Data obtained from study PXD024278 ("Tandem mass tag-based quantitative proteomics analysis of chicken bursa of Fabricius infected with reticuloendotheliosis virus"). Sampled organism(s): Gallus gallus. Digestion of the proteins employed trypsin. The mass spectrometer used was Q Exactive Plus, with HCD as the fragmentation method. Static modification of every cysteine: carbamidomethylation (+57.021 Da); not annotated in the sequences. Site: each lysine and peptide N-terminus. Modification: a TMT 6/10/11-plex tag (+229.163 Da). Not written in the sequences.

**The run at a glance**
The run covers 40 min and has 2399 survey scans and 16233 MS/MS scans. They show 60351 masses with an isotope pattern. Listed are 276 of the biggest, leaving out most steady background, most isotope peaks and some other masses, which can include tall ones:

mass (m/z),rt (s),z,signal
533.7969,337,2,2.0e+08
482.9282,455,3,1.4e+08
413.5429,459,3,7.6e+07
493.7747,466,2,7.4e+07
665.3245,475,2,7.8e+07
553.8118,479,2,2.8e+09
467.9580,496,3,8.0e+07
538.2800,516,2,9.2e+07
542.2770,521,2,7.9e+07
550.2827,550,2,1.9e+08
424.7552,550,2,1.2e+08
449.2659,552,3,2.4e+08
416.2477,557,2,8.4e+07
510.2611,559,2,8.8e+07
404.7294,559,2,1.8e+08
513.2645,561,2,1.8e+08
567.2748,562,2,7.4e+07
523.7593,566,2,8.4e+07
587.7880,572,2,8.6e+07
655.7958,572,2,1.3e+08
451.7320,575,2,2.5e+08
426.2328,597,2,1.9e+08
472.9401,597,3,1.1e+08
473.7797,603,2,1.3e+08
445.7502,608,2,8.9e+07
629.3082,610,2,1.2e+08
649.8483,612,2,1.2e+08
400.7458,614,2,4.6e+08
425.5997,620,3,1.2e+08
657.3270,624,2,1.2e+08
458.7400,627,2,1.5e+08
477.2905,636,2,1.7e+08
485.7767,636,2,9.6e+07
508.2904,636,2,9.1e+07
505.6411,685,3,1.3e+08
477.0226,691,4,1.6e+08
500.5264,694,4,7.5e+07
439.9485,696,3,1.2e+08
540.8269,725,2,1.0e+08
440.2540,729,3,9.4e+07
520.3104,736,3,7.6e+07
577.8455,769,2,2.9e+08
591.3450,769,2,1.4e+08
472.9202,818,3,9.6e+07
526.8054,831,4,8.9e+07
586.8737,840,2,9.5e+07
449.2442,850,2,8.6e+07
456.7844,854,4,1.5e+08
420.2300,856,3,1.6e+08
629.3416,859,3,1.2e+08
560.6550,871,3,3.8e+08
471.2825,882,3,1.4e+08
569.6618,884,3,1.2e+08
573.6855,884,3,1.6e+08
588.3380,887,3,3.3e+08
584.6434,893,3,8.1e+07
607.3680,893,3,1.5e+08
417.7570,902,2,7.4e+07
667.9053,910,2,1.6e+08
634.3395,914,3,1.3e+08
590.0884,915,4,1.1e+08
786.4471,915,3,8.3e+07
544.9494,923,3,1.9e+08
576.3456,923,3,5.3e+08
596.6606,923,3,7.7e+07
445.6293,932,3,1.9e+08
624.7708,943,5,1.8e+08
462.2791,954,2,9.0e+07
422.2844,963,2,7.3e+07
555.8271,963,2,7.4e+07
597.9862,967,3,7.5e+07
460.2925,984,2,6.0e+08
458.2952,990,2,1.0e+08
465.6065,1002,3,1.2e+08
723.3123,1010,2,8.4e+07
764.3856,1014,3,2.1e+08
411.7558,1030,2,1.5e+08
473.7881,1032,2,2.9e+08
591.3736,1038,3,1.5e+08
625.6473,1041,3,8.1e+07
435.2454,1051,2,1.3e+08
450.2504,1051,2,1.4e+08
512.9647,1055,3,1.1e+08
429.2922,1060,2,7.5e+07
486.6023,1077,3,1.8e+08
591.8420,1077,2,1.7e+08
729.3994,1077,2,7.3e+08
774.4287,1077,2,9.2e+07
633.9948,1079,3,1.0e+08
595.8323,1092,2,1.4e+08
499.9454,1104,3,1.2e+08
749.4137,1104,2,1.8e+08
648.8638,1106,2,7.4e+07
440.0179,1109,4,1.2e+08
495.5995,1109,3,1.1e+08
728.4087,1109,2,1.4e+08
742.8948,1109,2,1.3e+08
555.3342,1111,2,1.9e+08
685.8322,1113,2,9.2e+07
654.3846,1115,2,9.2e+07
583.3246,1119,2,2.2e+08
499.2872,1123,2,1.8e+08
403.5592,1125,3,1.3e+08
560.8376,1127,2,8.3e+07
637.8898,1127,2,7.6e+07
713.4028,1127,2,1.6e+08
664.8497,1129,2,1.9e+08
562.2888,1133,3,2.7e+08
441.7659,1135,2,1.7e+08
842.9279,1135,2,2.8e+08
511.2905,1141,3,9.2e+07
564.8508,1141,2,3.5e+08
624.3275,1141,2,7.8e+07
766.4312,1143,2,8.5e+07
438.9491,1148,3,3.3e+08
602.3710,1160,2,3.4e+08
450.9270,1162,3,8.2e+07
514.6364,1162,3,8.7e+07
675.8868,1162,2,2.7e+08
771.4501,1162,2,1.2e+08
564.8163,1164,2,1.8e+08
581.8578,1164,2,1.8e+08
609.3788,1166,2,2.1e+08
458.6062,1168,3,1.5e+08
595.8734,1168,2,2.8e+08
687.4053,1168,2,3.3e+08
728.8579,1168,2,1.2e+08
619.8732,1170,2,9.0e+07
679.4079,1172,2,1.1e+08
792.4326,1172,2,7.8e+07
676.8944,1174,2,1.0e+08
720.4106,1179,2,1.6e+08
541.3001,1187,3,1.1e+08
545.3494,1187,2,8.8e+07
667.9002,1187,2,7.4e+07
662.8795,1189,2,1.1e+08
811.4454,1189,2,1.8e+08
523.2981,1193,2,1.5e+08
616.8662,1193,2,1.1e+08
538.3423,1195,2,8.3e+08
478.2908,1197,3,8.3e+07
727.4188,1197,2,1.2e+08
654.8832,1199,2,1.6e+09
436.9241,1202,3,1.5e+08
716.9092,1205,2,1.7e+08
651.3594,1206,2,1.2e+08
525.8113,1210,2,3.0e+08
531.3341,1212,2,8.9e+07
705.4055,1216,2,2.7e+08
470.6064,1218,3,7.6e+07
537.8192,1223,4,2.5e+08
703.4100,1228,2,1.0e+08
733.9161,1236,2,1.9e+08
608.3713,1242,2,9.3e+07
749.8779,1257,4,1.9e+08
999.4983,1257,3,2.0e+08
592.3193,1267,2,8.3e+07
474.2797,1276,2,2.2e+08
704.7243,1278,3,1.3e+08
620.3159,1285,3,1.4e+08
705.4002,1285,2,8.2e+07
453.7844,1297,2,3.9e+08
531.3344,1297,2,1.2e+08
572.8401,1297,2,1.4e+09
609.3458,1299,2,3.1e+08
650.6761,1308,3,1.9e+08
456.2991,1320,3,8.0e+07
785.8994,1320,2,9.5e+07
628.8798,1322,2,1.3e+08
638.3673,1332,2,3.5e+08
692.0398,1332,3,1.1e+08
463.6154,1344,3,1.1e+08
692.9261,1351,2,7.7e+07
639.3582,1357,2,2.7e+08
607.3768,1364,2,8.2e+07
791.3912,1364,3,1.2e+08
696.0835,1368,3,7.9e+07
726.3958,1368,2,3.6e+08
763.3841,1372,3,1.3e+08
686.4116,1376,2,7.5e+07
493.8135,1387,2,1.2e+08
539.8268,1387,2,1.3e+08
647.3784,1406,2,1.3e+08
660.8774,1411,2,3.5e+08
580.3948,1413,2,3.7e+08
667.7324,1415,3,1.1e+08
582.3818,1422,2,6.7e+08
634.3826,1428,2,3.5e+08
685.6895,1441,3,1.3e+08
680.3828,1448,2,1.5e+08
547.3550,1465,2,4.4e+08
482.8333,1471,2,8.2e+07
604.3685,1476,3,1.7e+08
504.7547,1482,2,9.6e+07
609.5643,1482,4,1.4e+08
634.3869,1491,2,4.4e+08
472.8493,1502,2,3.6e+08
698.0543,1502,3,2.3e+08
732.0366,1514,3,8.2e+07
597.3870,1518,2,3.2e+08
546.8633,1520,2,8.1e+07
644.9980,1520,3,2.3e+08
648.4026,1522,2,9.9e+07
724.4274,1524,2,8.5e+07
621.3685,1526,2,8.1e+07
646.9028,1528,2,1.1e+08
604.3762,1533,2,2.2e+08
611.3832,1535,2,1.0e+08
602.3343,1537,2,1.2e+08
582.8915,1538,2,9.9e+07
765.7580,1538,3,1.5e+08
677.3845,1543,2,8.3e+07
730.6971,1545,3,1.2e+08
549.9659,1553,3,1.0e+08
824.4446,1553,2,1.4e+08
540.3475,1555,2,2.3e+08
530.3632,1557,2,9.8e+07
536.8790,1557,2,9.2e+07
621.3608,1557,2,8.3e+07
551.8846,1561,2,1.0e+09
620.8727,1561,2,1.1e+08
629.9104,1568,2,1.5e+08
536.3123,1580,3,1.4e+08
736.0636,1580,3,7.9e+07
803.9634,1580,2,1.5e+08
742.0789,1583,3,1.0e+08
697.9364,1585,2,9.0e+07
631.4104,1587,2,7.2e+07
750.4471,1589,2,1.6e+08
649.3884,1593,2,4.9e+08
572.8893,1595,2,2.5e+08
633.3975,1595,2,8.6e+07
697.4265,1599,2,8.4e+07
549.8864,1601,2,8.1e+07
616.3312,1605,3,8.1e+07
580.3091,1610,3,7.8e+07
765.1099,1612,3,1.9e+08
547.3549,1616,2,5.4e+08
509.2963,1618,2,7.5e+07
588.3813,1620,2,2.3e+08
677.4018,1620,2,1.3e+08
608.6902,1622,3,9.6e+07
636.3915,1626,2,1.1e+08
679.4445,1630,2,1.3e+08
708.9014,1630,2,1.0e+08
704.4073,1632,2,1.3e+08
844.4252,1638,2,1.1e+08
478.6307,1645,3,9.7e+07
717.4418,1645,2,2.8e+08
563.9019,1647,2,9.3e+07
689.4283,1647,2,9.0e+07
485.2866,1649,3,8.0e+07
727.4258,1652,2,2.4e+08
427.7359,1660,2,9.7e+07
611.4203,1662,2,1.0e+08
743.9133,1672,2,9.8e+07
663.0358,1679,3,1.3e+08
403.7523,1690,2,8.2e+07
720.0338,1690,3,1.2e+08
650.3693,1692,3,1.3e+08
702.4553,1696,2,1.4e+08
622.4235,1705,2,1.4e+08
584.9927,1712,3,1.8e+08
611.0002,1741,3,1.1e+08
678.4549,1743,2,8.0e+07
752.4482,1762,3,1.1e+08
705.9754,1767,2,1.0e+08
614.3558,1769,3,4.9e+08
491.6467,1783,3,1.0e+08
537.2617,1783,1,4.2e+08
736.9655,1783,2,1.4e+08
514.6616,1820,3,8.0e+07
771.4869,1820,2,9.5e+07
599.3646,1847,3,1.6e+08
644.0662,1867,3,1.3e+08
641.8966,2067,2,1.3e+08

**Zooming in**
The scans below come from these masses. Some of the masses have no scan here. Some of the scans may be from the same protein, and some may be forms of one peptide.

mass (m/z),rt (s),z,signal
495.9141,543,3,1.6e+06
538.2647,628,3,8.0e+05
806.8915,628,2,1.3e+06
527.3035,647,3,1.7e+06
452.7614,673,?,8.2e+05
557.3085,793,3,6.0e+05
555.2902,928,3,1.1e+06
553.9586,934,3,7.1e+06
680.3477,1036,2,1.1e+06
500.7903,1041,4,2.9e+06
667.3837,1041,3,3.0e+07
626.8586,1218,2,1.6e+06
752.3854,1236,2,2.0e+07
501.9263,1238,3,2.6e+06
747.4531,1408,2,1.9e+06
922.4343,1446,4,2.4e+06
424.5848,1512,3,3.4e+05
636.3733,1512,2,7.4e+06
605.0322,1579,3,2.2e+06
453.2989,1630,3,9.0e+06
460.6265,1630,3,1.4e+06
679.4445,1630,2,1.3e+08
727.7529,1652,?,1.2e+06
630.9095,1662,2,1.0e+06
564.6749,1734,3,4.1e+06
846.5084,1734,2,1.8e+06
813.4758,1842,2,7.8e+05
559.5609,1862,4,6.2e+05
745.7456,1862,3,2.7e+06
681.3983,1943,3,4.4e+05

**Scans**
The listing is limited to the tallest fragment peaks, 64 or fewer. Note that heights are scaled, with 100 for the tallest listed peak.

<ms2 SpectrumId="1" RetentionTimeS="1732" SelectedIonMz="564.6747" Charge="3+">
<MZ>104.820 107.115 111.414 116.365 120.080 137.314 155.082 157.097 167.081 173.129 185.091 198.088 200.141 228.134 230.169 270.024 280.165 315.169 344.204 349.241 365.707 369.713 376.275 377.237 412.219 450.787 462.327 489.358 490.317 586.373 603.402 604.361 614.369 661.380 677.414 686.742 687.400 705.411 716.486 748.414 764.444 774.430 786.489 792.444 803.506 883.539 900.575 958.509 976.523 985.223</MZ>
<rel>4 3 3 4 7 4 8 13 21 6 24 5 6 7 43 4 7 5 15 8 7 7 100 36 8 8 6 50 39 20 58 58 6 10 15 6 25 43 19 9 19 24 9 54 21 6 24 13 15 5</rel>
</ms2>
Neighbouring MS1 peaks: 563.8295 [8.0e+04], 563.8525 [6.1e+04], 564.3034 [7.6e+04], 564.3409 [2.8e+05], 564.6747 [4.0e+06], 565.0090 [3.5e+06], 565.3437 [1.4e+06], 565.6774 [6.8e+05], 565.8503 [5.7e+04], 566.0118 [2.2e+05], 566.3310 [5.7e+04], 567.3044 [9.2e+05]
Suggested sequence: FLNTSPSLNLK
Estimated probability: 0.99
Protein: Poly [ADP-ribose] polymerase (A0A8V0ZUP5)
Annotated peaks: {"120.080": "immonium F", "157.097": "internal-SP-CO", "167.081": "internal-SP-H2O", "185.091": "internal-SP", "200.141": "internal-LN-CO", "228.134": "internal-LN", "230.169": "intact tag", "349.241": "a1", "376.275": "y1", "377.237": "b1", "412.219": "internal-PSLN", "450.787": "y6(2+)", "462.327": "a2", "489.358": "y2", "490.317": "b2", "586.373": "y3-NH3", "603.402": "y3", "604.361": "b3", "677.414": "a4", "687.400": "b4-H2O", "705.411": "b4", "716.486": "y4", "764.444": "a5", "774.430": "b5-H2O", "786.489": "y5-NH3", "792.444": "b5", "883.539": "y6-NH3", "900.575": "y6", "958.509": "b7-H2O", "976.523": "b7"}

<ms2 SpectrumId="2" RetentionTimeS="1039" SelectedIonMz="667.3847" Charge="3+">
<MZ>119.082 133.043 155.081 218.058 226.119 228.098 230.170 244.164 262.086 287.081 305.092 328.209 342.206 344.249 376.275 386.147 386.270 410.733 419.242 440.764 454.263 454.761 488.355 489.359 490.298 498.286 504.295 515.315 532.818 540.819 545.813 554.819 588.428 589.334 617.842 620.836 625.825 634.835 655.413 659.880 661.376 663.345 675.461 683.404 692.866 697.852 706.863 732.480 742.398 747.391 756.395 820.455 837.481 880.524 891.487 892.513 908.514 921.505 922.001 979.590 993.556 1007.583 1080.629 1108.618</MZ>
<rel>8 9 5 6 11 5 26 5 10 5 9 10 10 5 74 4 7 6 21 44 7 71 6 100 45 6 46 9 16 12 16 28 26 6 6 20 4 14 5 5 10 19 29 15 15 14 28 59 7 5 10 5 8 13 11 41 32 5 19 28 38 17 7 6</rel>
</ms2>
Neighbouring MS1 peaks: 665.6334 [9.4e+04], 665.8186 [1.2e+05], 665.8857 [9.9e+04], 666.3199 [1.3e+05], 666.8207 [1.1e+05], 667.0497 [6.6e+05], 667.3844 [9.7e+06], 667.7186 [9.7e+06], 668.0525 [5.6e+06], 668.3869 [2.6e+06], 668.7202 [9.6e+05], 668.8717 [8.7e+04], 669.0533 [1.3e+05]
Suggested sequence: REPAPGAVTCGSVLK
Estimated probability: 0.99
Protein: Stromal cell derived factor 2 like 1 (SDF2L1, Q5ZIB0)
Annotated peaks: {"133.043": "immonium C(cam)", "155.081": "internal-PG", "218.058": "internal-CG", "226.119": "internal-APG", "230.170": "intact tag", "262.086": "internal-TC", "287.081": "internal-CGS-H2O", "305.092": "internal-CGS", "342.206": "b4(2+)", "376.275": "y1", "386.270": "b1", "410.733": "b6-NH3(2+)", "419.242": "b6(2+)", "454.761": "b7(2+)", "489.359": "y2", "498.286": "b2-NH3", "504.295": "b8(2+)", "515.315": "b2", "545.813": "b9-H2O(2+)", "554.819": "b9(2+)", "588.428": "y3", "625.825": "b10-H2O(2+)", "634.835": "b10(2+)", "655.413": "a4", "661.376": "p-H2O(3+)", "663.345": "b11(2+)", "675.461": "y4", "683.404": "b4", "697.852": "b12-H2O(2+)", "706.863": "b12(2+)", "732.480": "y5", "747.391": "b13-H2O(2+)", "756.395": "b13(2+)", "820.455": "b6-NH3", "837.481": "b6", "880.524": "a7", "891.487": "b7-NH3", "892.513": "y6", "908.514": "b7", "979.590": "a8", "993.556": "y7", "1007.583": "b8"}

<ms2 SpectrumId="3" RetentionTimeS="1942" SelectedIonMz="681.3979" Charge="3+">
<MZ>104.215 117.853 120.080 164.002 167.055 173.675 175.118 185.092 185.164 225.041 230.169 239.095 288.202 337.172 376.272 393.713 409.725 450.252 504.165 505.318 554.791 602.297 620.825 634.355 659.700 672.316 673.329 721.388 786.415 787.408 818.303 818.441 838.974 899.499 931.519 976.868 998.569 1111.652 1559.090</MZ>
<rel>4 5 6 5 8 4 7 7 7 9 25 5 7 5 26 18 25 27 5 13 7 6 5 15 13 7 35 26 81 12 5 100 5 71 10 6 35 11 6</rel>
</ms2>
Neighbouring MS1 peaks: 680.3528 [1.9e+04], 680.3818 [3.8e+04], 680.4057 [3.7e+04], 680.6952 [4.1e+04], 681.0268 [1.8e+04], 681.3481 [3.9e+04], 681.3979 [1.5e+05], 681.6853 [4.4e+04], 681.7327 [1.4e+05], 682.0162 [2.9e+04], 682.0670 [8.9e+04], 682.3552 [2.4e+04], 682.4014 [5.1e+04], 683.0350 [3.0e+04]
Suggested sequence: EGGEALLVLLPSEEK
Estimated probability: 0.99
Protein: Probable ATP-dependent RNA helicase DDX10 (DDX10, Q5ZJF6)
Annotated peaks: {"185.092": "internal-PS", "230.169": "intact tag", "376.272": "y1", "409.725": "y5(2+)", "505.318": "y2", "602.297": "b4", "634.355": "y3", "673.329": "b5", "721.388": "y4", "786.415": "b6", "818.441": "y5", "899.499": "b7", "931.519": "y6", "998.569": "b8", "1111.652": "b9"}

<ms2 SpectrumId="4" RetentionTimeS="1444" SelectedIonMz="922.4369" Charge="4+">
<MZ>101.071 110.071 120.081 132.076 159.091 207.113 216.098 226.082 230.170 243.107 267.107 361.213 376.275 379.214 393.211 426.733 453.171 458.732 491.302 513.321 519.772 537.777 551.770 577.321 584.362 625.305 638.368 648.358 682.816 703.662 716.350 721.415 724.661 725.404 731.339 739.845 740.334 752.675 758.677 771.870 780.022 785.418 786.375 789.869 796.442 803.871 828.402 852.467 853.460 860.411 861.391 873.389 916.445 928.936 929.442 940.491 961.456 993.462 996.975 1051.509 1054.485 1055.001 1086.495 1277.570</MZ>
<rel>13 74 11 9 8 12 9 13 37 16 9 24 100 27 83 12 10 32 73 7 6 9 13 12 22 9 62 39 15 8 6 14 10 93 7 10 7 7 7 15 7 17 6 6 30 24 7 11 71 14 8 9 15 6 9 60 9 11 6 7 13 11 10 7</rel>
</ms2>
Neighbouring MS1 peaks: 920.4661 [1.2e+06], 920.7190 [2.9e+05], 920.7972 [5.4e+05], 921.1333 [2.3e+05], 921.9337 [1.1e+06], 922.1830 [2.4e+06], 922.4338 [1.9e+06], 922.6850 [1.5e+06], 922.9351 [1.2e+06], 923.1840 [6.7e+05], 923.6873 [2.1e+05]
Suggested sequence: M(ox)TVAHMWFDNQIHEADTTENQSGASFDK via the M+2 peak
Estimated probability: 0.98
Protein: Sodium/potassium-transporting ATPase subunit alpha-1 (ATP1A1, P09572)
Annotated peaks: {"101.071": "immonium Q", "110.071": "immonium H", "120.081": "immonium F", "159.091": "immonium W", "216.098": "internal-QS", "230.170": "intact tag", "243.107": "internal-NQ", "267.107": "internal-HE", "376.275": "y1", "393.211": "b5(2+)", "453.171": "internal-HEAD", "458.732": "b6(2+)", "491.302": "y2", "513.321": "b3-CH4SO", "551.770": "b7(2+)", "577.321": "b3", "584.362": "b4-CH4SO", "625.305": "b8(2+)", "638.368": "y3", "648.358": "b4", "682.816": "b9(2+)", "721.415": "b5-CH4SO", "724.661": "b16(3+)", "725.404": "y4", "739.845": "b10(2+)", "785.418": "b5", "796.442": "y5", "803.871": "b11(2+)", "853.460": "y6", "860.411": "b12(2+)", "928.936": "b13(2+)", "929.442": "b13(2+) iso1", "940.491": "y7", "993.462": "b14(2+)", "1086.495": "b16(2+)"}

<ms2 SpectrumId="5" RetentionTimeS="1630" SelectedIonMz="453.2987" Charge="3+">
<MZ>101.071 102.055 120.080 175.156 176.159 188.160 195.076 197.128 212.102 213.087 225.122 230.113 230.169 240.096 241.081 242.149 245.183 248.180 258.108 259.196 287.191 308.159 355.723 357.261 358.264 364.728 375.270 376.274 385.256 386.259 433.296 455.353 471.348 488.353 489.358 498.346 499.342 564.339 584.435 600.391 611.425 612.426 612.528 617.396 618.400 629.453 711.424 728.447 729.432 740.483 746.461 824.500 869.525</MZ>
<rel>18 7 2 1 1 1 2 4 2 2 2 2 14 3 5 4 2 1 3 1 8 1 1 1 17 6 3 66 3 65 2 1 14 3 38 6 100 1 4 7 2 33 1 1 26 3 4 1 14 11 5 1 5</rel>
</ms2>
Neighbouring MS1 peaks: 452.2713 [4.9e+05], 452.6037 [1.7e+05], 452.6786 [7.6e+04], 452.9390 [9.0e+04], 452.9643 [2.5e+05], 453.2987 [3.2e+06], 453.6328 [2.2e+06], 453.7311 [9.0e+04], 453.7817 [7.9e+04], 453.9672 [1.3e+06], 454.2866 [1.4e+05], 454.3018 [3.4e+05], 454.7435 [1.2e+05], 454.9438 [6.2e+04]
Suggested sequence: GVILQELK
Estimated probability: 0.99
Protein: Cytochrome b-c1 complex subunit 1, mitochondrial (UQCRC1, A0A8V1A3B4)
Annotated peaks: {"101.071": "immonium Q", "102.055": "immonium E", "230.113": "internal-QE-CO", "230.169": "intact tag", "240.096": "internal-QE-H2O", "242.149": "internal-LQ", "245.183": "y2(2+)", "258.108": "internal-QE", "259.196": "a1", "287.191": "b1", "358.264": "a2", "364.728": "y4-H2O(2+)", "376.274": "y1", "386.259": "b2", "471.348": "a3", "489.358": "y2", "499.342": "b3", "584.435": "a4", "600.391": "y3-H2O", "612.426": "b4", "618.400": "y3", "728.447": "y4-H2O", "729.432": "y4-NH3", "740.483": "b5", "746.461": "y4", "869.525": "b6"}

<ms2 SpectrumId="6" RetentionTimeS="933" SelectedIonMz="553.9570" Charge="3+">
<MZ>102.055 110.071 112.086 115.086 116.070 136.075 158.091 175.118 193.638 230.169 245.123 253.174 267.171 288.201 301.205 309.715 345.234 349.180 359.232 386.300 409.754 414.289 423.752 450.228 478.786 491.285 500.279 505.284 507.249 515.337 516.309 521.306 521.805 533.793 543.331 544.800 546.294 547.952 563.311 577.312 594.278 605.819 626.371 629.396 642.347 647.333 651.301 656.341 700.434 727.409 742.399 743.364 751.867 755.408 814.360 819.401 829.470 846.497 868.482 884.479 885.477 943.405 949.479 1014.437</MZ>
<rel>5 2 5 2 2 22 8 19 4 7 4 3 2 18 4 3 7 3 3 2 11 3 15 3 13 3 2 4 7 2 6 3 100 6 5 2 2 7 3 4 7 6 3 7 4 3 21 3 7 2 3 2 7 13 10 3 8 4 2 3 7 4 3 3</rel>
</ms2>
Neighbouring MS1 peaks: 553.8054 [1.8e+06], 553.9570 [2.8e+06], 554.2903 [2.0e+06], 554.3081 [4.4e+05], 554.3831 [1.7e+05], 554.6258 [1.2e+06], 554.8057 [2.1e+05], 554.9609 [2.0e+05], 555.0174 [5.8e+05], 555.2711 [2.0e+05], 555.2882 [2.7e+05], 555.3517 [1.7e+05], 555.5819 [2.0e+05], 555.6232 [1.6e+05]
Suggested sequence: RFLAEYGSGTSSR
Estimated probability: 0.90
Protein: Dolichyl-diphosphooligosaccharide--protein glycosyltransferase subunit DAD1 (DAD1, O13113)
Annotated peaks: {"102.055": "immonium E", "112.086": "immonium R-NH3", "136.075": "immonium Y", "158.091": "y1-NH3", "175.118": "y1", "193.638": "b1(2+)", "230.169": "intact tag", "245.123": "y2-NH3", "267.171": "b2(2+)", "349.180": "y3", "359.232": "b4(2+)", "423.752": "b5(2+)", "450.228": "y4", "505.284": "b6(2+)", "507.249": "y5", "516.309": "b2-NH3", "533.793": "b7(2+)", "547.952": "p-H2O(3+)", "577.312": "b8(2+)", "594.278": "y6", "605.819": "b9(2+)", "629.396": "b3-NH3", "647.333": "b10-H2O(2+)", "651.301": "y7", "656.341": "b10(2+)", "700.434": "b4-NH3", "814.360": "y8", "829.470": "b5-NH3", "846.497": "b5", "943.405": "y9", "1014.437": "y10"}

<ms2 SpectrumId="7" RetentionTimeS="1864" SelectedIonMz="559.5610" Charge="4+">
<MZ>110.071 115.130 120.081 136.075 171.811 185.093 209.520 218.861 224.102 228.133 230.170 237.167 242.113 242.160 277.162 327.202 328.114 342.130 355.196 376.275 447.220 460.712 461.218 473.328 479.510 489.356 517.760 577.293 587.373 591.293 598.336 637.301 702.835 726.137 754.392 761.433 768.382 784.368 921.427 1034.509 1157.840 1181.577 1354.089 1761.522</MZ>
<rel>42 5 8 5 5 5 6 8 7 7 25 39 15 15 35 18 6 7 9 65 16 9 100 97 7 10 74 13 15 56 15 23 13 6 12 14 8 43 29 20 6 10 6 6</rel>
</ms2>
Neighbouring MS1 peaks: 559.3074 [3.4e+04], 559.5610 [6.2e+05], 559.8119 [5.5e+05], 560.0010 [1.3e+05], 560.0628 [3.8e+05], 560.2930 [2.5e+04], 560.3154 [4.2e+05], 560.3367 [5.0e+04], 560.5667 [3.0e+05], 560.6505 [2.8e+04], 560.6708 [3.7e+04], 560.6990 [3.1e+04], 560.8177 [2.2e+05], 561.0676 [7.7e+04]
Suggested sequence: EYDFHLFPSGIINPK
Estimated probability: 0.99
Protein: Adenylosuccinate synthetase isozyme 1 (ADSS1, A0A8V0Z059)
Annotated peaks: {"110.071": "immonium H", "120.081": "immonium F", "136.075": "immonium Y", "185.093": "internal-PS", "224.102": "internal-PSG-H2O", "228.133": "internal-IN", "230.170": "intact tag", "237.167": "y2(2+)", "242.113": "internal-PSG", "355.196": "internal-PSGI", "376.275": "y1", "461.218": "b5(2+)", "473.328": "y2", "517.760": "b6(2+)", "587.373": "y3", "591.293": "b7(2+)", "637.301": "b3", "702.835": "b10-H2O(2+)", "768.382": "b11(2+)", "784.368": "b4", "921.427": "b5", "1034.509": "b6", "1181.577": "b7"}

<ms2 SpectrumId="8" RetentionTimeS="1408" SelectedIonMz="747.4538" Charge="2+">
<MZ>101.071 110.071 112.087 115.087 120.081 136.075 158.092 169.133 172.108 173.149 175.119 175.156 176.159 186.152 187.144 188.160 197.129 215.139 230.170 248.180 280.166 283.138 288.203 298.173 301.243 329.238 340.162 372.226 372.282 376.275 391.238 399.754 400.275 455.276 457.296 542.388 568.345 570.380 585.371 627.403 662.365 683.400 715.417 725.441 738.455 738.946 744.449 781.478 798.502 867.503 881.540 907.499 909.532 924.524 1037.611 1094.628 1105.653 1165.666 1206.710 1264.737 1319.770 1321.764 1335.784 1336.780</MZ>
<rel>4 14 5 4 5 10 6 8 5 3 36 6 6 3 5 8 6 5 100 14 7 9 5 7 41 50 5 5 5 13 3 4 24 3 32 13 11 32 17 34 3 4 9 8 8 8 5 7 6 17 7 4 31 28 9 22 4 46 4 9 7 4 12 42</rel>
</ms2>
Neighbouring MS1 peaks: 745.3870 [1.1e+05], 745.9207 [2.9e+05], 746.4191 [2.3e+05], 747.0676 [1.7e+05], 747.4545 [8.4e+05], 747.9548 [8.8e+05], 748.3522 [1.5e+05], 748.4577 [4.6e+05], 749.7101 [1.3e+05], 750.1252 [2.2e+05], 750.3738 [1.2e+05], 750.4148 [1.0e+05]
Suggested sequence: VAGLGPGQPVTLR
Estimated probability: 0.99
Protein: Acyl-CoA thioesterase 6 (ACOT6, A0A8V0ZEV1)
Annotated peaks: {"101.071": "immonium Q", "112.087": "immonium R-NH3", "158.092": "y1-NH3", "169.133": "internal-PV-CO", "175.119": "y1", "187.144": "internal-TL-CO", "197.129": "internal-PV", "215.139": "internal-TL", "230.170": "intact tag", "280.166": "internal-PVT-H2O", "283.138": "internal-PGQ", "288.203": "y2", "298.173": "internal-PVT", "301.243": "a1", "329.238": "b1", "340.162": "internal-GPGQ", "372.226": "y3-NH3", "372.282": "a2", "400.275": "b2", "457.296": "b3", "542.388": "a4", "568.345": "y5-NH3", "570.380": "b4", "585.371": "y5", "627.403": "b5", "738.946": "p-NH3(2+)", "781.478": "b7", "867.503": "y8", "881.540": "a8", "907.499": "y9-NH3", "909.532": "b8", "924.524": "y9", "1037.611": "y10", "1094.628": "y11", "1105.653": "b10", "1165.666": "y12", "1206.710": "b11"}

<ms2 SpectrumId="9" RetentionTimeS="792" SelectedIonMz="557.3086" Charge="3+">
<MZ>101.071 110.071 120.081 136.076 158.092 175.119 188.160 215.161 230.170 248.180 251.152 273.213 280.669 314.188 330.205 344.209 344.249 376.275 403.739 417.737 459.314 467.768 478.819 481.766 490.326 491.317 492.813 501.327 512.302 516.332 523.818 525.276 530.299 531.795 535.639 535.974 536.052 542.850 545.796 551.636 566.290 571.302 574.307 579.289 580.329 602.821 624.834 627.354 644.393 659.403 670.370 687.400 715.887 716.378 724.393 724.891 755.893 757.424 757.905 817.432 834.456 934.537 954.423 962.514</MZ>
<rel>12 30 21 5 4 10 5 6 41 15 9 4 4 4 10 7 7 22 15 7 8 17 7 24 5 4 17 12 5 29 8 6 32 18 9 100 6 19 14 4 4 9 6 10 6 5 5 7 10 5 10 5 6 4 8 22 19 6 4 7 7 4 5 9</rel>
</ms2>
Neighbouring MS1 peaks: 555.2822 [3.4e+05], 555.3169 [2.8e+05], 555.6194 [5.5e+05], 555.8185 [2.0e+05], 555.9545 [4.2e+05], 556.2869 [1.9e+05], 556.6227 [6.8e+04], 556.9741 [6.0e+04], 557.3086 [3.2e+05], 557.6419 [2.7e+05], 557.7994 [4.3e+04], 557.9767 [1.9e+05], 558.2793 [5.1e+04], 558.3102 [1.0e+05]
Suggested sequence: RN(deam)SVFQQGM(ox)K
Estimated probability: 0.98
Protein: Sodium/potassium-transporting ATPase subunit alpha-1 (ATP1A1, P09572) (or a close relative)
Annotated peaks: {"101.071": "immonium Q", "120.081": "immonium F", "230.170": "intact tag", "251.152": "b2(2+)", "344.209": "b4(2+)", "376.275": "y1", "417.737": "b5(2+)", "459.314": "y2-CH4SO", "481.766": "b6(2+)", "516.332": "y3-CH4SO", "535.974": "p-CH4SO(3+)", "545.796": "b7(2+)", "551.636": "p-NH3(3+)", "571.302": "b3-NH3", "574.307": "b8(2+)", "580.329": "y3", "644.393": "y4-CH4SO", "659.403": "a4", "670.370": "b4-NH3", "687.400": "b4", "817.432": "b5-NH3", "834.456": "b5", "962.514": "b6"}

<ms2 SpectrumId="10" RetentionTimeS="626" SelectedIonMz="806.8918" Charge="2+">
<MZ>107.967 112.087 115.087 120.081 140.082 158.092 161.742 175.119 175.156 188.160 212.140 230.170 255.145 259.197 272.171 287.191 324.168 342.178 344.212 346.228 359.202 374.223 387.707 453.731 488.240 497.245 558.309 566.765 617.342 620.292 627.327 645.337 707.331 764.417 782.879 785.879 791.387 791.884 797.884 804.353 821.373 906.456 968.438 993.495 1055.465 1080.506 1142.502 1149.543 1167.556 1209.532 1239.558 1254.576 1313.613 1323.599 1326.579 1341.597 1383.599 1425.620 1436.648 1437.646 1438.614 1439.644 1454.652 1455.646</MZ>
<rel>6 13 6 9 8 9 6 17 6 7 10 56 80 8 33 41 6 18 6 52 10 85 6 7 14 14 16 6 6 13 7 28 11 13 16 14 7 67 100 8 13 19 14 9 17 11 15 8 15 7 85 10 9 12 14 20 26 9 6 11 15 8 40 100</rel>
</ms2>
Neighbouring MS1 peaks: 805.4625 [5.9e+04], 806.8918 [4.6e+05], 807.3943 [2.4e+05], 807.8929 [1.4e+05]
Suggested sequence: GSPSSFNSSSSSPR
Estimated probability: 0.99
Protein: Epsin 3 (EPN3, F1NZR2)
Annotated peaks: {"112.087": "immonium R-NH3", "120.081": "immonium F", "158.092": "y1-NH3", "175.119": "y1", "230.170": "intact tag", "255.145": "y2-NH3", "259.197": "a1", "272.171": "y2", "287.191": "b1", "342.178": "y3-NH3", "346.228": "a2", "359.202": "y3", "374.223": "b2", "558.309": "b4", "617.342": "a5", "620.292": "y6", "627.327": "b5-H2O", "645.337": "b5", "707.331": "y7", "797.884": "p-H2O(2+)", "804.353": "y8-NH3", "821.373": "y8", "906.456": "b7", "968.438": "y9", "993.495": "b8", "1055.465": "y10", "1080.506": "b9", "1142.502": "y11", "1149.543": "b10-H2O", "1167.556": "b10", "1239.558": "y12", "1254.576": "b11", "1313.613": "a12", "1323.599": "b12-H2O", "1326.579": "y13", "1341.597": "b12"}

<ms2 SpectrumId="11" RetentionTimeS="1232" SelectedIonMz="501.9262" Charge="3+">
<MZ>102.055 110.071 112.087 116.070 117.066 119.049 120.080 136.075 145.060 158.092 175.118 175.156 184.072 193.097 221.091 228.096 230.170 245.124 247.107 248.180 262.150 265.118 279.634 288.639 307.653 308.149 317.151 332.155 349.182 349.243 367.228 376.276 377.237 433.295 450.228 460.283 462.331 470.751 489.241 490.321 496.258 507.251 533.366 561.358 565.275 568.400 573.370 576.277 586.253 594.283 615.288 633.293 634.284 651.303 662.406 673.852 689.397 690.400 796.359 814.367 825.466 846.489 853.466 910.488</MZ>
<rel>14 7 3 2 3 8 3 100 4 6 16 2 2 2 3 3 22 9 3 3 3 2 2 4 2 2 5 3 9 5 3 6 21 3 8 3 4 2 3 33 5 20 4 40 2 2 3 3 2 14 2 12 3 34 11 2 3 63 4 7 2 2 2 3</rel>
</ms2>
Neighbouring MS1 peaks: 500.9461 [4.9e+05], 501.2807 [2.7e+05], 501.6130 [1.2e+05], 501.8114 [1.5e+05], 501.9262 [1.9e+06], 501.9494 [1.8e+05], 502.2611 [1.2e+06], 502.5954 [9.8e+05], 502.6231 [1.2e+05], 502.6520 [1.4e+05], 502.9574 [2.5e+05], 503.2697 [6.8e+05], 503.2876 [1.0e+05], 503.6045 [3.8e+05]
Compared with scan 6, this peptide measures about 156.09 Da lighter. Recurring here: that scan's y1, y3, y4, y5, y6, y7 and y8. Shifted by that mass: that scan's b5 to 690.400 (b4 here).
Suggested sequence: FLAEYGSGTSSR
Estimated probability: 0.99
Protein: Dolichyl-diphosphooligosaccharide--protein glycosyltransferase subunit DAD1 (DAD1, O13113)
Annotated peaks: {"102.055": "immonium E", "112.087": "immonium R-NH3", "117.066": "internal-GS-CO", "120.080": "immonium F", "136.075": "immonium Y", "145.060": "internal-GS", "158.092": "y1-NH3", "175.118": "y1", "193.097": "internal-YG-CO", "221.091": "internal-YG", "230.170": "intact tag", "245.124": "y2-NH3", "262.150": "y2", "288.639": "y6-H2O(2+)", "317.151": "y7-H2O(2+)", "332.155": "y3-NH3", "349.182": "y3", "349.243": "a1", "377.237": "b1", "450.228": "y4", "462.331": "a2", "489.241": "y5-H2O", "490.321": "b2", "507.251": "y5", "533.366": "a3", "561.358": "b3", "576.277": "y6-H2O", "594.283": "y6", "633.293": "y7-H2O", "651.303": "y7", "662.406": "a4", "690.400": "b4", "796.359": "y8-H2O", "814.367": "y8", "825.466": "a5", "853.466": "b5", "910.488": "b6"}

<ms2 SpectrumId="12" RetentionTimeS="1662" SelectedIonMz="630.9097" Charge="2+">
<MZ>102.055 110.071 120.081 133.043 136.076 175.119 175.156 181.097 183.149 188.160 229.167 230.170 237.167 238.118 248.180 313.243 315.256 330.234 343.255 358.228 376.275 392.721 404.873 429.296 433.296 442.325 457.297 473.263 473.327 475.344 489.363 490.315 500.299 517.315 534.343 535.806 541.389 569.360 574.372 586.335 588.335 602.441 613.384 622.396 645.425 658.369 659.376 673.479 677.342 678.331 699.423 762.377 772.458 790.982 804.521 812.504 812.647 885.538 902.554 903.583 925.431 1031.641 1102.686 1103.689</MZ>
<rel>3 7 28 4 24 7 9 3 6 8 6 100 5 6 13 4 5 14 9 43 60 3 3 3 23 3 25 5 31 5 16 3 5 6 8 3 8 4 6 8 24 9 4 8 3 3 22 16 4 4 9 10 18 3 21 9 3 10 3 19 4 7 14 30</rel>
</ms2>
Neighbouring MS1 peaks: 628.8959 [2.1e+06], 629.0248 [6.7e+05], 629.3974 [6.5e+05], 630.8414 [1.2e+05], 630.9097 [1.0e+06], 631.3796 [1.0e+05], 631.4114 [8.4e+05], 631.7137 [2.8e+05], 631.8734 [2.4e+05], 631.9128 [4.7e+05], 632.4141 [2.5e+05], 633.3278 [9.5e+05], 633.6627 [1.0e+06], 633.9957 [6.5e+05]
Suggested sequence: QVMALLK
Estimated probability: 0.99
Protein: Epsin 3 (EPN3, F1NZR2)
Annotated peaks: {"230.170": "intact tag", "330.234": "a1", "358.228": "b1", "376.275": "y1", "429.296": "a2", "457.297": "b2", "489.363": "y2", "588.335": "b3", "602.441": "y3", "622.396": "p-NH3(2+)", "659.376": "b4", "673.479": "y4", "772.458": "b5", "804.521": "y5", "885.538": "b6", "903.583": "y6"}

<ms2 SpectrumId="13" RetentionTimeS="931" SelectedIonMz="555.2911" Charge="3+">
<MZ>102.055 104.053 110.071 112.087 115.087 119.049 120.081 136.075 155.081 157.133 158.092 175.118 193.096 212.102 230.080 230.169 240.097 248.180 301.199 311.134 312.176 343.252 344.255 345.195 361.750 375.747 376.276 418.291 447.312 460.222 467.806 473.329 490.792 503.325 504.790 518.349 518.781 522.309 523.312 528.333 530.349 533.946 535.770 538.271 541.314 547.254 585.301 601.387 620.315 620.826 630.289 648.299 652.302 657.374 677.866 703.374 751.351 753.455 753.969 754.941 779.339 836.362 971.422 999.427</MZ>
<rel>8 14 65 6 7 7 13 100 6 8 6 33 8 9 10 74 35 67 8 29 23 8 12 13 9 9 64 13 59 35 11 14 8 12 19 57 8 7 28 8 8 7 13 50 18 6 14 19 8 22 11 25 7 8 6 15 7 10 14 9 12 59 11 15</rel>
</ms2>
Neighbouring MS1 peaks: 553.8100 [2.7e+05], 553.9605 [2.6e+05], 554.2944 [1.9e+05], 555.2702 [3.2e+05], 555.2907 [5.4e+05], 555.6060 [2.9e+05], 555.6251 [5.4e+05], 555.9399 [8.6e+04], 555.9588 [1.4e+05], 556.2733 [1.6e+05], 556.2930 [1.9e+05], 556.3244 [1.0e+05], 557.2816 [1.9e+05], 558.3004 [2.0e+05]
Suggested sequence: unidentified

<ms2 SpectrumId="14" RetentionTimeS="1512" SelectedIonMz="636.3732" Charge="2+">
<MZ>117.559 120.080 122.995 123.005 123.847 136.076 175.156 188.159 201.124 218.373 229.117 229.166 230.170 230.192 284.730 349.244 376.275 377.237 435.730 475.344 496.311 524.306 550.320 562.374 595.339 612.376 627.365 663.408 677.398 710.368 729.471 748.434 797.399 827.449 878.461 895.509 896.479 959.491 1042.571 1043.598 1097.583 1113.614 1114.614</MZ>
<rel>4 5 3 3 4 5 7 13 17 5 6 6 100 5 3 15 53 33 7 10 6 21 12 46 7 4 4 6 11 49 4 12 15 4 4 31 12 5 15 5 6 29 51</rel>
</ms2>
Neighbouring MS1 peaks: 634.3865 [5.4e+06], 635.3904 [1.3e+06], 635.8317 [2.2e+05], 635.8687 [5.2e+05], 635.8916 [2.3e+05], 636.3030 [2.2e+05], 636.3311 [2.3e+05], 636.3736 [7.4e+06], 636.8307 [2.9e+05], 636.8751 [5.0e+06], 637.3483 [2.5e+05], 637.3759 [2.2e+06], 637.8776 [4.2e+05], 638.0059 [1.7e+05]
Suggested sequence: FFADSVK
Estimated probability: 0.99
Protein: Poly [ADP-ribose] polymerase (A0A8V0ZUP5)
Annotated peaks: {"120.080": "immonium F", "230.170": "intact tag", "349.244": "a1", "376.275": "y1", "377.237": "b1", "475.344": "y2", "496.311": "a2", "524.306": "b2", "562.374": "y3", "595.339": "b3", "627.365": "p-H2O(2+)", "677.398": "y4", "710.368": "b4", "748.434": "y5", "797.399": "b5", "878.461": "b6-H2O", "895.509": "y6", "896.479": "b6"}

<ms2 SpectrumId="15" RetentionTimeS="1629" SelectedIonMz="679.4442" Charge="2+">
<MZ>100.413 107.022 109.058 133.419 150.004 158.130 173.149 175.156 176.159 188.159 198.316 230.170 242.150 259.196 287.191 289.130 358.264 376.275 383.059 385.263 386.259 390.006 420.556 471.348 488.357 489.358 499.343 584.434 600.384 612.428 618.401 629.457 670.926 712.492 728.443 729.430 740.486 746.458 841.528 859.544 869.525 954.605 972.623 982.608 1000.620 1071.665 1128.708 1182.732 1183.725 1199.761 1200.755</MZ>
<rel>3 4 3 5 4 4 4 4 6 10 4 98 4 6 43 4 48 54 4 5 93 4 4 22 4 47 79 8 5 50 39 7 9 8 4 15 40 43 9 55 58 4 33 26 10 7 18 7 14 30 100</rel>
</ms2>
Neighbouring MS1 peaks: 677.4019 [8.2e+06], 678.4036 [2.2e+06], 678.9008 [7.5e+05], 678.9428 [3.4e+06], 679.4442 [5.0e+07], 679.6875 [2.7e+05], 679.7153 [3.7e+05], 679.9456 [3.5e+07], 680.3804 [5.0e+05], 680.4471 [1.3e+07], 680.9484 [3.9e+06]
The same neutral mass as scan 5, in a different charge state and at about the same time. The peaks in common include scan 5's b3, b4, b5, b6, y1, y2, y3 and y4.
Suggested sequence: GVILQELK
Estimated probability: 0.99
Protein: Cytochrome b-c1 complex subunit 1, mitochondrial (UQCRC1, A0A8V1A3B4)
Annotated peaks: {"230.170": "intact tag", "242.150": "internal-LQ", "259.196": "a1", "287.191": "b1", "358.264": "a2", "376.275": "y1", "386.259": "b2", "471.348": "a3", "489.358": "y2", "499.343": "b3", "584.434": "a4", "600.384": "y3-H2O", "612.428": "b4", "618.401": "y3", "670.926": "p-NH3(2+)", "712.492": "a5", "728.443": "y4-H2O", "729.430": "y4-NH3", "740.486": "b5", "746.458": "y4", "841.528": "y5-H2O", "859.544": "y5", "869.525": "b6", "972.623": "y6", "982.608": "b7"}

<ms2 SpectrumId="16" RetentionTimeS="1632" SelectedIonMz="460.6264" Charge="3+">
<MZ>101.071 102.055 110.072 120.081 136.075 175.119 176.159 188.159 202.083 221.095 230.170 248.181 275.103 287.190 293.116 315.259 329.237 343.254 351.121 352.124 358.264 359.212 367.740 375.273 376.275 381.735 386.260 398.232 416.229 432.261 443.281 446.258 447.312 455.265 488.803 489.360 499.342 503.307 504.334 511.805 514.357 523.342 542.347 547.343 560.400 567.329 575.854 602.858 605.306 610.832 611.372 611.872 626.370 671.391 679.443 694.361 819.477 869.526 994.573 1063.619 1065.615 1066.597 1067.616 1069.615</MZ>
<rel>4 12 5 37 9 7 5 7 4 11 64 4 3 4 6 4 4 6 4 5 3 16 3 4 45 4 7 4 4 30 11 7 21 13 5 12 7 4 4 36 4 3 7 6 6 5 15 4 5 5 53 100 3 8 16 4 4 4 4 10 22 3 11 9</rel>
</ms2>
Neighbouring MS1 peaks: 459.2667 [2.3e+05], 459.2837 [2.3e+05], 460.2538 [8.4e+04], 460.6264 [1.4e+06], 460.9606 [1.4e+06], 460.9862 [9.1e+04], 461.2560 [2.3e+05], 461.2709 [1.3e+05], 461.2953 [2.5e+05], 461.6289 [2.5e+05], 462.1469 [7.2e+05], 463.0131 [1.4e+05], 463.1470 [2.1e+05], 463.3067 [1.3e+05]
Against scan 5, this peptide measures about 21.98 Da heavier. Recurring here: scan 5's b1, b2, b3, y1 and y2.
Suggested sequence: GVILQELK and a sodium ion in place of a proton (+21.982 Da), position not fixed by the fragments
Estimated probability: 0.90
Protein: Cytochrome b-c1 complex subunit 1, mitochondrial (UQCRC1, A0A8V1A3B4)
Annotated peaks: {"101.071": "immonium Q", "230.170": "intact tag", "287.190": "b1", "358.264": "a2", "376.275": "y1", "386.260": "b2", "432.261": "y5-H2O(2+)", "488.803": "y6-H2O(2+)", "489.360": "y2", "499.342": "b3", "547.343": "y7(2+)"}

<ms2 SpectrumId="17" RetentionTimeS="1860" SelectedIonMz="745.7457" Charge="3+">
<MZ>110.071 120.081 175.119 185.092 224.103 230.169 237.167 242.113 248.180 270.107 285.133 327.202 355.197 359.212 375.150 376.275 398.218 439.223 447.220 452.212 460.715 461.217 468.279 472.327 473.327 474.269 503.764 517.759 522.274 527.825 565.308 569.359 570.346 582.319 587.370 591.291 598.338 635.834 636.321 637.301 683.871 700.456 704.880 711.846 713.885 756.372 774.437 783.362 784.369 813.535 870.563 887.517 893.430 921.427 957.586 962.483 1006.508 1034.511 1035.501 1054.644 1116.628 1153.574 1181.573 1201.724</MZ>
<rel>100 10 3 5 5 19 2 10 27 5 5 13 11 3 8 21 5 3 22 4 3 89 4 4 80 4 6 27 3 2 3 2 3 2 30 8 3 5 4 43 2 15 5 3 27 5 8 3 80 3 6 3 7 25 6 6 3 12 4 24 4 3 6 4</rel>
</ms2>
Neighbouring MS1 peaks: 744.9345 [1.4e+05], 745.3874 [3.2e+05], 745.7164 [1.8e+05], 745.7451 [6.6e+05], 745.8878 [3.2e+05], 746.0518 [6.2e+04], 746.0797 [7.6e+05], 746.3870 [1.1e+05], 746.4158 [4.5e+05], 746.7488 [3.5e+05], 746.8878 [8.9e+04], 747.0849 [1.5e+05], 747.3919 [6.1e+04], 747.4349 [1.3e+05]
Same neutral mass as scan 7, at another charge and at about the same time. The peaks in common include scan 7's b6, b6(2+), b7, b7(2+), y1, y2, y2(2+) and y3.
Suggested sequence: EYDFHLFPSGIINPK
Estimated probability: 0.99
Protein: Adenylosuccinate synthetase isozyme 1 (ADSS1, A0A8V0Z059)
Annotated peaks: {"110.071": "immonium H", "120.081": "immonium F", "185.092": "internal-PS", "224.103": "internal-PSG-H2O", "230.169": "intact tag", "237.167": "y2(2+)", "242.113": "internal-PSG", "285.133": "internal-FH", "355.197": "internal-PSGI", "359.212": "b1", "376.275": "y1", "398.218": "internal-FHL", "452.212": "b5-H2O(2+)", "461.217": "b5(2+)", "468.279": "internal-PSGII", "473.327": "y2", "517.759": "b6(2+)", "522.274": "b2", "527.825": "y8(2+)", "569.359": "y3-H2O", "570.346": "y3-NH3", "582.319": "internal-PSGIIN", "587.370": "y3", "591.291": "b7(2+)", "637.301": "b3", "700.456": "y4", "711.846": "b10(2+)", "756.372": "a4", "784.369": "b4", "813.535": "y5", "870.563": "y6", "893.430": "a5", "921.427": "b5", "957.586": "y7", "1034.511": "b6", "1054.644": "y8", "1181.573": "b7"}

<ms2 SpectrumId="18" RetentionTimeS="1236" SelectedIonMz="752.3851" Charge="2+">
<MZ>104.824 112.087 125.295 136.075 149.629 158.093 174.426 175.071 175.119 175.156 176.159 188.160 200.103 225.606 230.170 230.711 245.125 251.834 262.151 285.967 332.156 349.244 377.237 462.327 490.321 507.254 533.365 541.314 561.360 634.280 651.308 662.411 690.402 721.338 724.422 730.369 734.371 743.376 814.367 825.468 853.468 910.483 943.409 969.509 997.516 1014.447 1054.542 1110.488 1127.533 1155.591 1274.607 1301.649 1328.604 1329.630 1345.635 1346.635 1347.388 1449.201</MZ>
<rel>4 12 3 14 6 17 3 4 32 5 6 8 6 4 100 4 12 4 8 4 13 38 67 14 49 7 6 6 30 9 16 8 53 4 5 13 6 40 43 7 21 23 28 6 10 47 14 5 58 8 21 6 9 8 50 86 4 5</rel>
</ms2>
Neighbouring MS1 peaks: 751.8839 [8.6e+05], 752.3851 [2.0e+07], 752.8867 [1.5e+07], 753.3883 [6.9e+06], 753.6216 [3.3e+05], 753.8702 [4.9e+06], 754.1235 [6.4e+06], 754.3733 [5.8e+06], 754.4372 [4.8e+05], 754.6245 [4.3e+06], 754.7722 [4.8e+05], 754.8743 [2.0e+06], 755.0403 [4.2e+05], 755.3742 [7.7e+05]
Same neutral mass as scan 11, in a different charge state and at about the same time. Recurring here: that scan's b4, b5, b6, y1, y2, y5, y7 and y8.
Suggested sequence: FLAEYGSGTSSR
Estimated probability: 0.99
Protein: Dolichyl-diphosphooligosaccharide--protein glycosyltransferase subunit DAD1 (DAD1, O13113)
Annotated peaks: {"112.087": "immonium R-NH3", "136.075": "immonium Y", "158.093": "y1-NH3", "175.071": "internal-SS", "175.119": "y1", "230.170": "intact tag", "245.125": "y2-NH3", "262.151": "y2", "332.156": "y3-NH3", "349.244": "a1", "377.237": "b1", "462.327": "a2", "490.321": "b2", "507.254": "y5", "533.365": "a3", "561.360": "b3", "634.280": "y7-NH3", "651.308": "y7", "662.411": "a4", "690.402": "b4", "743.376": "p-H2O(2+)", "814.367": "y8", "825.468": "a5", "853.468": "b5", "910.483": "b6", "943.409": "y9", "997.516": "b7", "1014.447": "y10", "1054.542": "b8", "1127.533": "y11", "1155.591": "b9"}

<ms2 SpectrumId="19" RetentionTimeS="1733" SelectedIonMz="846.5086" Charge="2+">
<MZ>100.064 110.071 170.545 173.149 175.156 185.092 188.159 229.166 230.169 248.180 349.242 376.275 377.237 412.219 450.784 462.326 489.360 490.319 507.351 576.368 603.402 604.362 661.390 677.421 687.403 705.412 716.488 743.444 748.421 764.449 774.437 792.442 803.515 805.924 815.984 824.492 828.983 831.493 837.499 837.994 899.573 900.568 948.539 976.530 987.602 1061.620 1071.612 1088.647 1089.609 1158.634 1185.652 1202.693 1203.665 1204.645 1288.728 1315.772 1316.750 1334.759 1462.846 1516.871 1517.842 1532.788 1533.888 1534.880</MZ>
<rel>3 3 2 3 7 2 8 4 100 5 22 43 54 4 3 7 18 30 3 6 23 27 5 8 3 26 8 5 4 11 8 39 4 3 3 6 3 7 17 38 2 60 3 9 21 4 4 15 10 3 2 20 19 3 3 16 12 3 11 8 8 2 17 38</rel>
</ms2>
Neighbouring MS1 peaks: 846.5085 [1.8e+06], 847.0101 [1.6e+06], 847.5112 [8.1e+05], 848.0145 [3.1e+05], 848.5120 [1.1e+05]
The same neutral mass as scan 1, at another charge and at about the same time. Recurring here: scan 1's b5, b7, y1, y2, y3, y4, y6 and y6(2+).
Suggested sequence: FLNTSPSLNLK
Estimated probability: 0.99
Protein: Poly [ADP-ribose] polymerase (A0A8V0ZUP5)
Annotated peaks: {"185.092": "internal-SP", "230.169": "intact tag", "349.242": "a1", "376.275": "y1", "377.237": "b1", "412.219": "internal-PSLN", "450.784": "y6(2+)", "462.326": "a2", "489.360": "y2", "490.319": "b2", "576.368": "a3", "603.402": "y3", "604.362": "b3", "677.421": "a4", "687.403": "b4-H2O", "705.412": "b4", "716.488": "y4", "764.449": "a5", "774.437": "b5-H2O", "792.442": "b5", "803.515": "y5", "837.499": "p-H2O(2+)", "837.994": "p-NH3(2+)", "900.568": "y6", "948.539": "a7", "976.530": "b7", "987.602": "y7", "1061.620": "a8", "1071.612": "b8-H2O", "1088.647": "y8", "1089.609": "b8", "1185.652": "b9-H2O", "1202.693": "y9", "1203.665": "b9", "1315.772": "y10", "1316.750": "b10"}

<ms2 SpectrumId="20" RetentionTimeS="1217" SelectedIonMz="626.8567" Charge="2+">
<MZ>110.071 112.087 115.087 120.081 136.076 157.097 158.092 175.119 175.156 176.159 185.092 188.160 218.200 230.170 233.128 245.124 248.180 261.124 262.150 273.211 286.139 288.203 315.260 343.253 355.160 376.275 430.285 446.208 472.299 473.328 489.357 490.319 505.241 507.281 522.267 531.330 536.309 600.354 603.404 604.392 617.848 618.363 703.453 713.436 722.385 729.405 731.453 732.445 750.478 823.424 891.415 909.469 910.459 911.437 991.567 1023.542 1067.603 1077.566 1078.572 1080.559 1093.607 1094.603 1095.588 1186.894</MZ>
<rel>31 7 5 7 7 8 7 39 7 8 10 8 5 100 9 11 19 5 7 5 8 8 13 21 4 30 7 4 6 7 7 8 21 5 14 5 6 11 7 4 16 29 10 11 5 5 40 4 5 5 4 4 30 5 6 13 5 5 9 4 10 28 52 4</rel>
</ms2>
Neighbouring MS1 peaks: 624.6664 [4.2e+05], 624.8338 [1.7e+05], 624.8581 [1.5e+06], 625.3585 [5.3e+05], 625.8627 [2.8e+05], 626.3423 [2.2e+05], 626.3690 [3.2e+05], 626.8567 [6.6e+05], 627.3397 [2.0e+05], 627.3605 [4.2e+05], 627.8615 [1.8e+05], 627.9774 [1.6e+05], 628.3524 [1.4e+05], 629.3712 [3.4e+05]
Suggested sequence: LSTSLPYSR
Estimated probability: 0.99
Protein: TIR domain-containing adapter molecule 1 (TICAM1, A0FKC7)
Annotated peaks: {"112.087": "immonium R-NH3", "136.076": "immonium Y", "158.092": "y1-NH3", "175.119": "y1", "230.170": "intact tag", "245.124": "y2-NH3", "262.150": "y2", "315.260": "a1", "343.253": "b1", "430.285": "b2", "505.241": "y4-NH3", "522.267": "y4", "531.330": "b3", "600.354": "b4-H2O", "617.848": "p-H2O(2+)", "618.363": "b4", "703.453": "a5", "713.436": "b5-H2O", "722.385": "y6", "731.453": "b5", "823.424": "y7", "910.459": "y8", "991.567": "b7"}

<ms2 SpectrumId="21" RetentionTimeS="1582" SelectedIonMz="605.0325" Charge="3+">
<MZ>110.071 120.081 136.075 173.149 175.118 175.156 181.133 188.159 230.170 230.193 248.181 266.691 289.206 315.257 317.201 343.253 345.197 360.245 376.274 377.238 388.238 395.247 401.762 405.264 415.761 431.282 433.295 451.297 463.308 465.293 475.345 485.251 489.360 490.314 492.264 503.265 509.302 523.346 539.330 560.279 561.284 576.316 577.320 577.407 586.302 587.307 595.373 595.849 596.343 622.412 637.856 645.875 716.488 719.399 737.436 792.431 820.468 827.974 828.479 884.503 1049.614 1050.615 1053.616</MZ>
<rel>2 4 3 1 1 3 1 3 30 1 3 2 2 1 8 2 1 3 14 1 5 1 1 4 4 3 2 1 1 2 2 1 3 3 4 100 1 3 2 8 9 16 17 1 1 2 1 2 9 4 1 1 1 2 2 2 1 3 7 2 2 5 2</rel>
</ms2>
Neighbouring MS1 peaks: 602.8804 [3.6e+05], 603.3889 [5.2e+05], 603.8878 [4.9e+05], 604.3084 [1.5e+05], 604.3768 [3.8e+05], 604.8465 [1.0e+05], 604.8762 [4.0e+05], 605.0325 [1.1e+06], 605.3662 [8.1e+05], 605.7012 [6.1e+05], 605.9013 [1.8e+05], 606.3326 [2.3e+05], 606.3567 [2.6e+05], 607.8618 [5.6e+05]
Suggested sequence: NKEVFDVFK
Estimated probability: 0.90
Protein: Probable ATP-dependent RNA helicase DDX10 (DDX10, Q5ZJF6)
Annotated peaks: {"120.081": "immonium F", "230.170": "intact tag", "376.274": "y1", "415.761": "b3(2+)", "465.293": "b4(2+)", "523.346": "y2", "596.343": "b6(2+)", "622.412": "y3", "645.875": "b7(2+)", "719.399": "b8(2+)", "737.436": "y4", "884.503": "y5"}

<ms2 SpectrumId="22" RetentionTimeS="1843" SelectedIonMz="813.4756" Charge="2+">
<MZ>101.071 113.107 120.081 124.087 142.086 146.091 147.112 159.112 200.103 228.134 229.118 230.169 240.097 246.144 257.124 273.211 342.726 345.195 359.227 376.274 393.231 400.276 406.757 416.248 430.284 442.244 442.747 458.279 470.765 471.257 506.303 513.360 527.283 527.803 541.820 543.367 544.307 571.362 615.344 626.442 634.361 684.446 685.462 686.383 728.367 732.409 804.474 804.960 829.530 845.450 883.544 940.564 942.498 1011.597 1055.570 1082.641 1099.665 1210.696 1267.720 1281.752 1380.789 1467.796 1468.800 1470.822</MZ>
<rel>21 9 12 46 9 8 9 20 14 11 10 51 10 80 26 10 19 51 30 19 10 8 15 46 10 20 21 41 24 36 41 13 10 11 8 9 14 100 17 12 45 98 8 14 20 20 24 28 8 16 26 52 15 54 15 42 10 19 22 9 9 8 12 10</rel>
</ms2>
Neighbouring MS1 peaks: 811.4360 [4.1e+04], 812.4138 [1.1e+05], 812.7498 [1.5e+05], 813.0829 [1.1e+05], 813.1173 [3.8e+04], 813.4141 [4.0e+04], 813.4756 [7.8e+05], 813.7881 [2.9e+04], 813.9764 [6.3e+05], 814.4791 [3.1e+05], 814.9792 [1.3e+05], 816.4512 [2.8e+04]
Suggested sequence: no confident match

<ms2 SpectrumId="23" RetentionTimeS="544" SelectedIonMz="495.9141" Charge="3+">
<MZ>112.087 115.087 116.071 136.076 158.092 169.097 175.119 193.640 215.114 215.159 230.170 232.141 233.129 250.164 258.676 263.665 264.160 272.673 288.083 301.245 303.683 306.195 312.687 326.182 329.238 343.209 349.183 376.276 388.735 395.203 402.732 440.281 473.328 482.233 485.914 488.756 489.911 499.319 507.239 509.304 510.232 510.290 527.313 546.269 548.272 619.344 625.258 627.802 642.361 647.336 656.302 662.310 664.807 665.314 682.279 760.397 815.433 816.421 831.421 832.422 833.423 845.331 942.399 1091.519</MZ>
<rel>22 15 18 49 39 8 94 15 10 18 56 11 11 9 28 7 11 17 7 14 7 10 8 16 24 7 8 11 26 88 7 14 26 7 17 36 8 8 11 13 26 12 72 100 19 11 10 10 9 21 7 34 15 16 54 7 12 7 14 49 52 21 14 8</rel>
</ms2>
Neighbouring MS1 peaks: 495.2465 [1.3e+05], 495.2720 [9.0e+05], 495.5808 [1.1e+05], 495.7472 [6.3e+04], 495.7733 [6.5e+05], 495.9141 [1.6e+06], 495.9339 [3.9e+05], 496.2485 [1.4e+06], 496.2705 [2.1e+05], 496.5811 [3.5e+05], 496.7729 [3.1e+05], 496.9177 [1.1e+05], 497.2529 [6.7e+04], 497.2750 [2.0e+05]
Suggested sequence: RASPYGDDYGR
Estimated probability: 0.99
Protein: Epsin 3 (EPN3, F1NZR2)
Annotated peaks: {"112.087": "immonium R-NH3", "136.076": "immonium Y", "158.092": "y1-NH3", "175.119": "y1", "193.640": "b1(2+)", "215.114": "y2-NH3", "230.170": "intact tag", "232.141": "y2", "263.665": "b3-H2O(2+)", "264.160": "b3-NH3(2+)", "272.673": "b3(2+)", "288.083": "internal-GDD", "312.687": "b4-NH3(2+)", "395.203": "y3", "402.732": "b5(2+)", "440.281": "b2-NH3", "488.756": "b7(2+)", "489.911": "p-H2O(3+)", "510.232": "y4", "527.313": "b3-NH3", "546.269": "b8(2+)", "625.258": "y5", "627.802": "b9(2+)", "682.279": "y6", "942.399": "y8"}

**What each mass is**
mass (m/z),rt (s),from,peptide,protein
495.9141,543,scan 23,RASPYGDDYGR,EPN3
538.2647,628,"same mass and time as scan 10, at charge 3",GSPSSFNSSSSSPR,EPN3
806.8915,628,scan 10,GSPSSFNSSSSSPR,EPN3
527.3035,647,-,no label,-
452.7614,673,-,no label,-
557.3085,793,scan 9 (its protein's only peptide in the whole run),RN(deam)SVFQQGM(ox)K,ATP1A1 (or a close relative) (rests on one peptide)
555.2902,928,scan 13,no label,-
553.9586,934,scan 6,RFLAEYGSGTSSR,DAD1
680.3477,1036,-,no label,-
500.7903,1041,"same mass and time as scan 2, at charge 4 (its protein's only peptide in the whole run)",REPAPGAVTCGSVLK,SDF2L1 (rests on one peptide)
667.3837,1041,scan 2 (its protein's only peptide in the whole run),REPAPGAVTCGSVLK,SDF2L1 (rests on one peptide)
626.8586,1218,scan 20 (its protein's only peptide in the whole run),LSTSLPYSR,TICAM1 (rests on one peptide)
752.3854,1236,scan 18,FLAEYGSGTSSR,DAD1
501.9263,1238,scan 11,FLAEYGSGTSSR,DAD1
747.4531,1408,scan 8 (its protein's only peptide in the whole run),VAGLGPGQPVTLR,ACOT6 (rests on one peptide)
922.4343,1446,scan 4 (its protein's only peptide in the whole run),M(ox)TVAHMWFDNQIHEADTTENQSGASFDK via the M+2 peak,ATP1A1 (rests on one peptide)
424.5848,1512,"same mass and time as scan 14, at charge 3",FFADSVK,Poly [ADP-ribose] polymerase (A0A8V0ZUP5)
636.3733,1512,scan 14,FFADSVK,Poly [ADP-ribose] polymerase (A0A8V0ZUP5)
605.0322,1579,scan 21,NKEVFDVFK,DDX10
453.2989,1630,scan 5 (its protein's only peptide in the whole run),GVILQELK,UQCRC1 (rests on one peptide)
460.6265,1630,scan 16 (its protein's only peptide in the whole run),GVILQELK + a sodium ion in place of a proton (+21.982 Da) (site open),UQCRC1 (rests on one peptide)
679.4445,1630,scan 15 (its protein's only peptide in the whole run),GVILQELK,UQCRC1 (rests on one peptide)
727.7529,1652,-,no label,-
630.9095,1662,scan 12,QVMALLK,EPN3
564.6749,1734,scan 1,FLNTSPSLNLK,Poly [ADP-ribose] polymerase (A0A8V0ZUP5)
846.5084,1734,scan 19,FLNTSPSLNLK,Poly [ADP-ribose] polymerase (A0A8V0ZUP5)
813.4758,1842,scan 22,no label,-
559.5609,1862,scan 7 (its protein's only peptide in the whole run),EYDFHLFPSGIINPK,ADSS1 (rests on one peptide)
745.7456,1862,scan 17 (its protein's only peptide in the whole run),EYDFHLFPSGIINPK,ADSS1 (rests on one peptide)
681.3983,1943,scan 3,EGGEALLVLLPSEEK,DDX10

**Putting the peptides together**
- Scans 1, 14 and 19: 2 peptides of Poly [ADP-ribose] polymerase (A0A8V0ZUP5). These scans cover residues 845-851 and 1724-1734 of its 1891 residues.
- Scans 3 and 21: 2 peptides of Probable ATP-dependent RNA helicase DDX10 (DDX10, Q5ZJF6). These scans cover residues 415-429 and 489-497 of its 875 residues.
- Scans 4 and 9: 2 peptides of Sodium/potassium-transporting ATPase subunit alpha-1 (ATP1A1, P09572). These scans cover residues 384-411 and 939-948 of its 1021 residues. 1 of the peptides could also come from a close relative.
- Scans 6, 11 and 18: 2 peptides of Dolichyl-diphosphooligosaccharide--protein glycosyltransferase subunit DAD1 (DAD1, O13113). These scans cover residues 21-33 of its 123 residues.
- Scans 10, 12 and 23: 3 peptides of Epsin 3 (EPN3, F1NZR2). These scans cover residues 129-135, 171-181 and 184-197 of its 633 residues.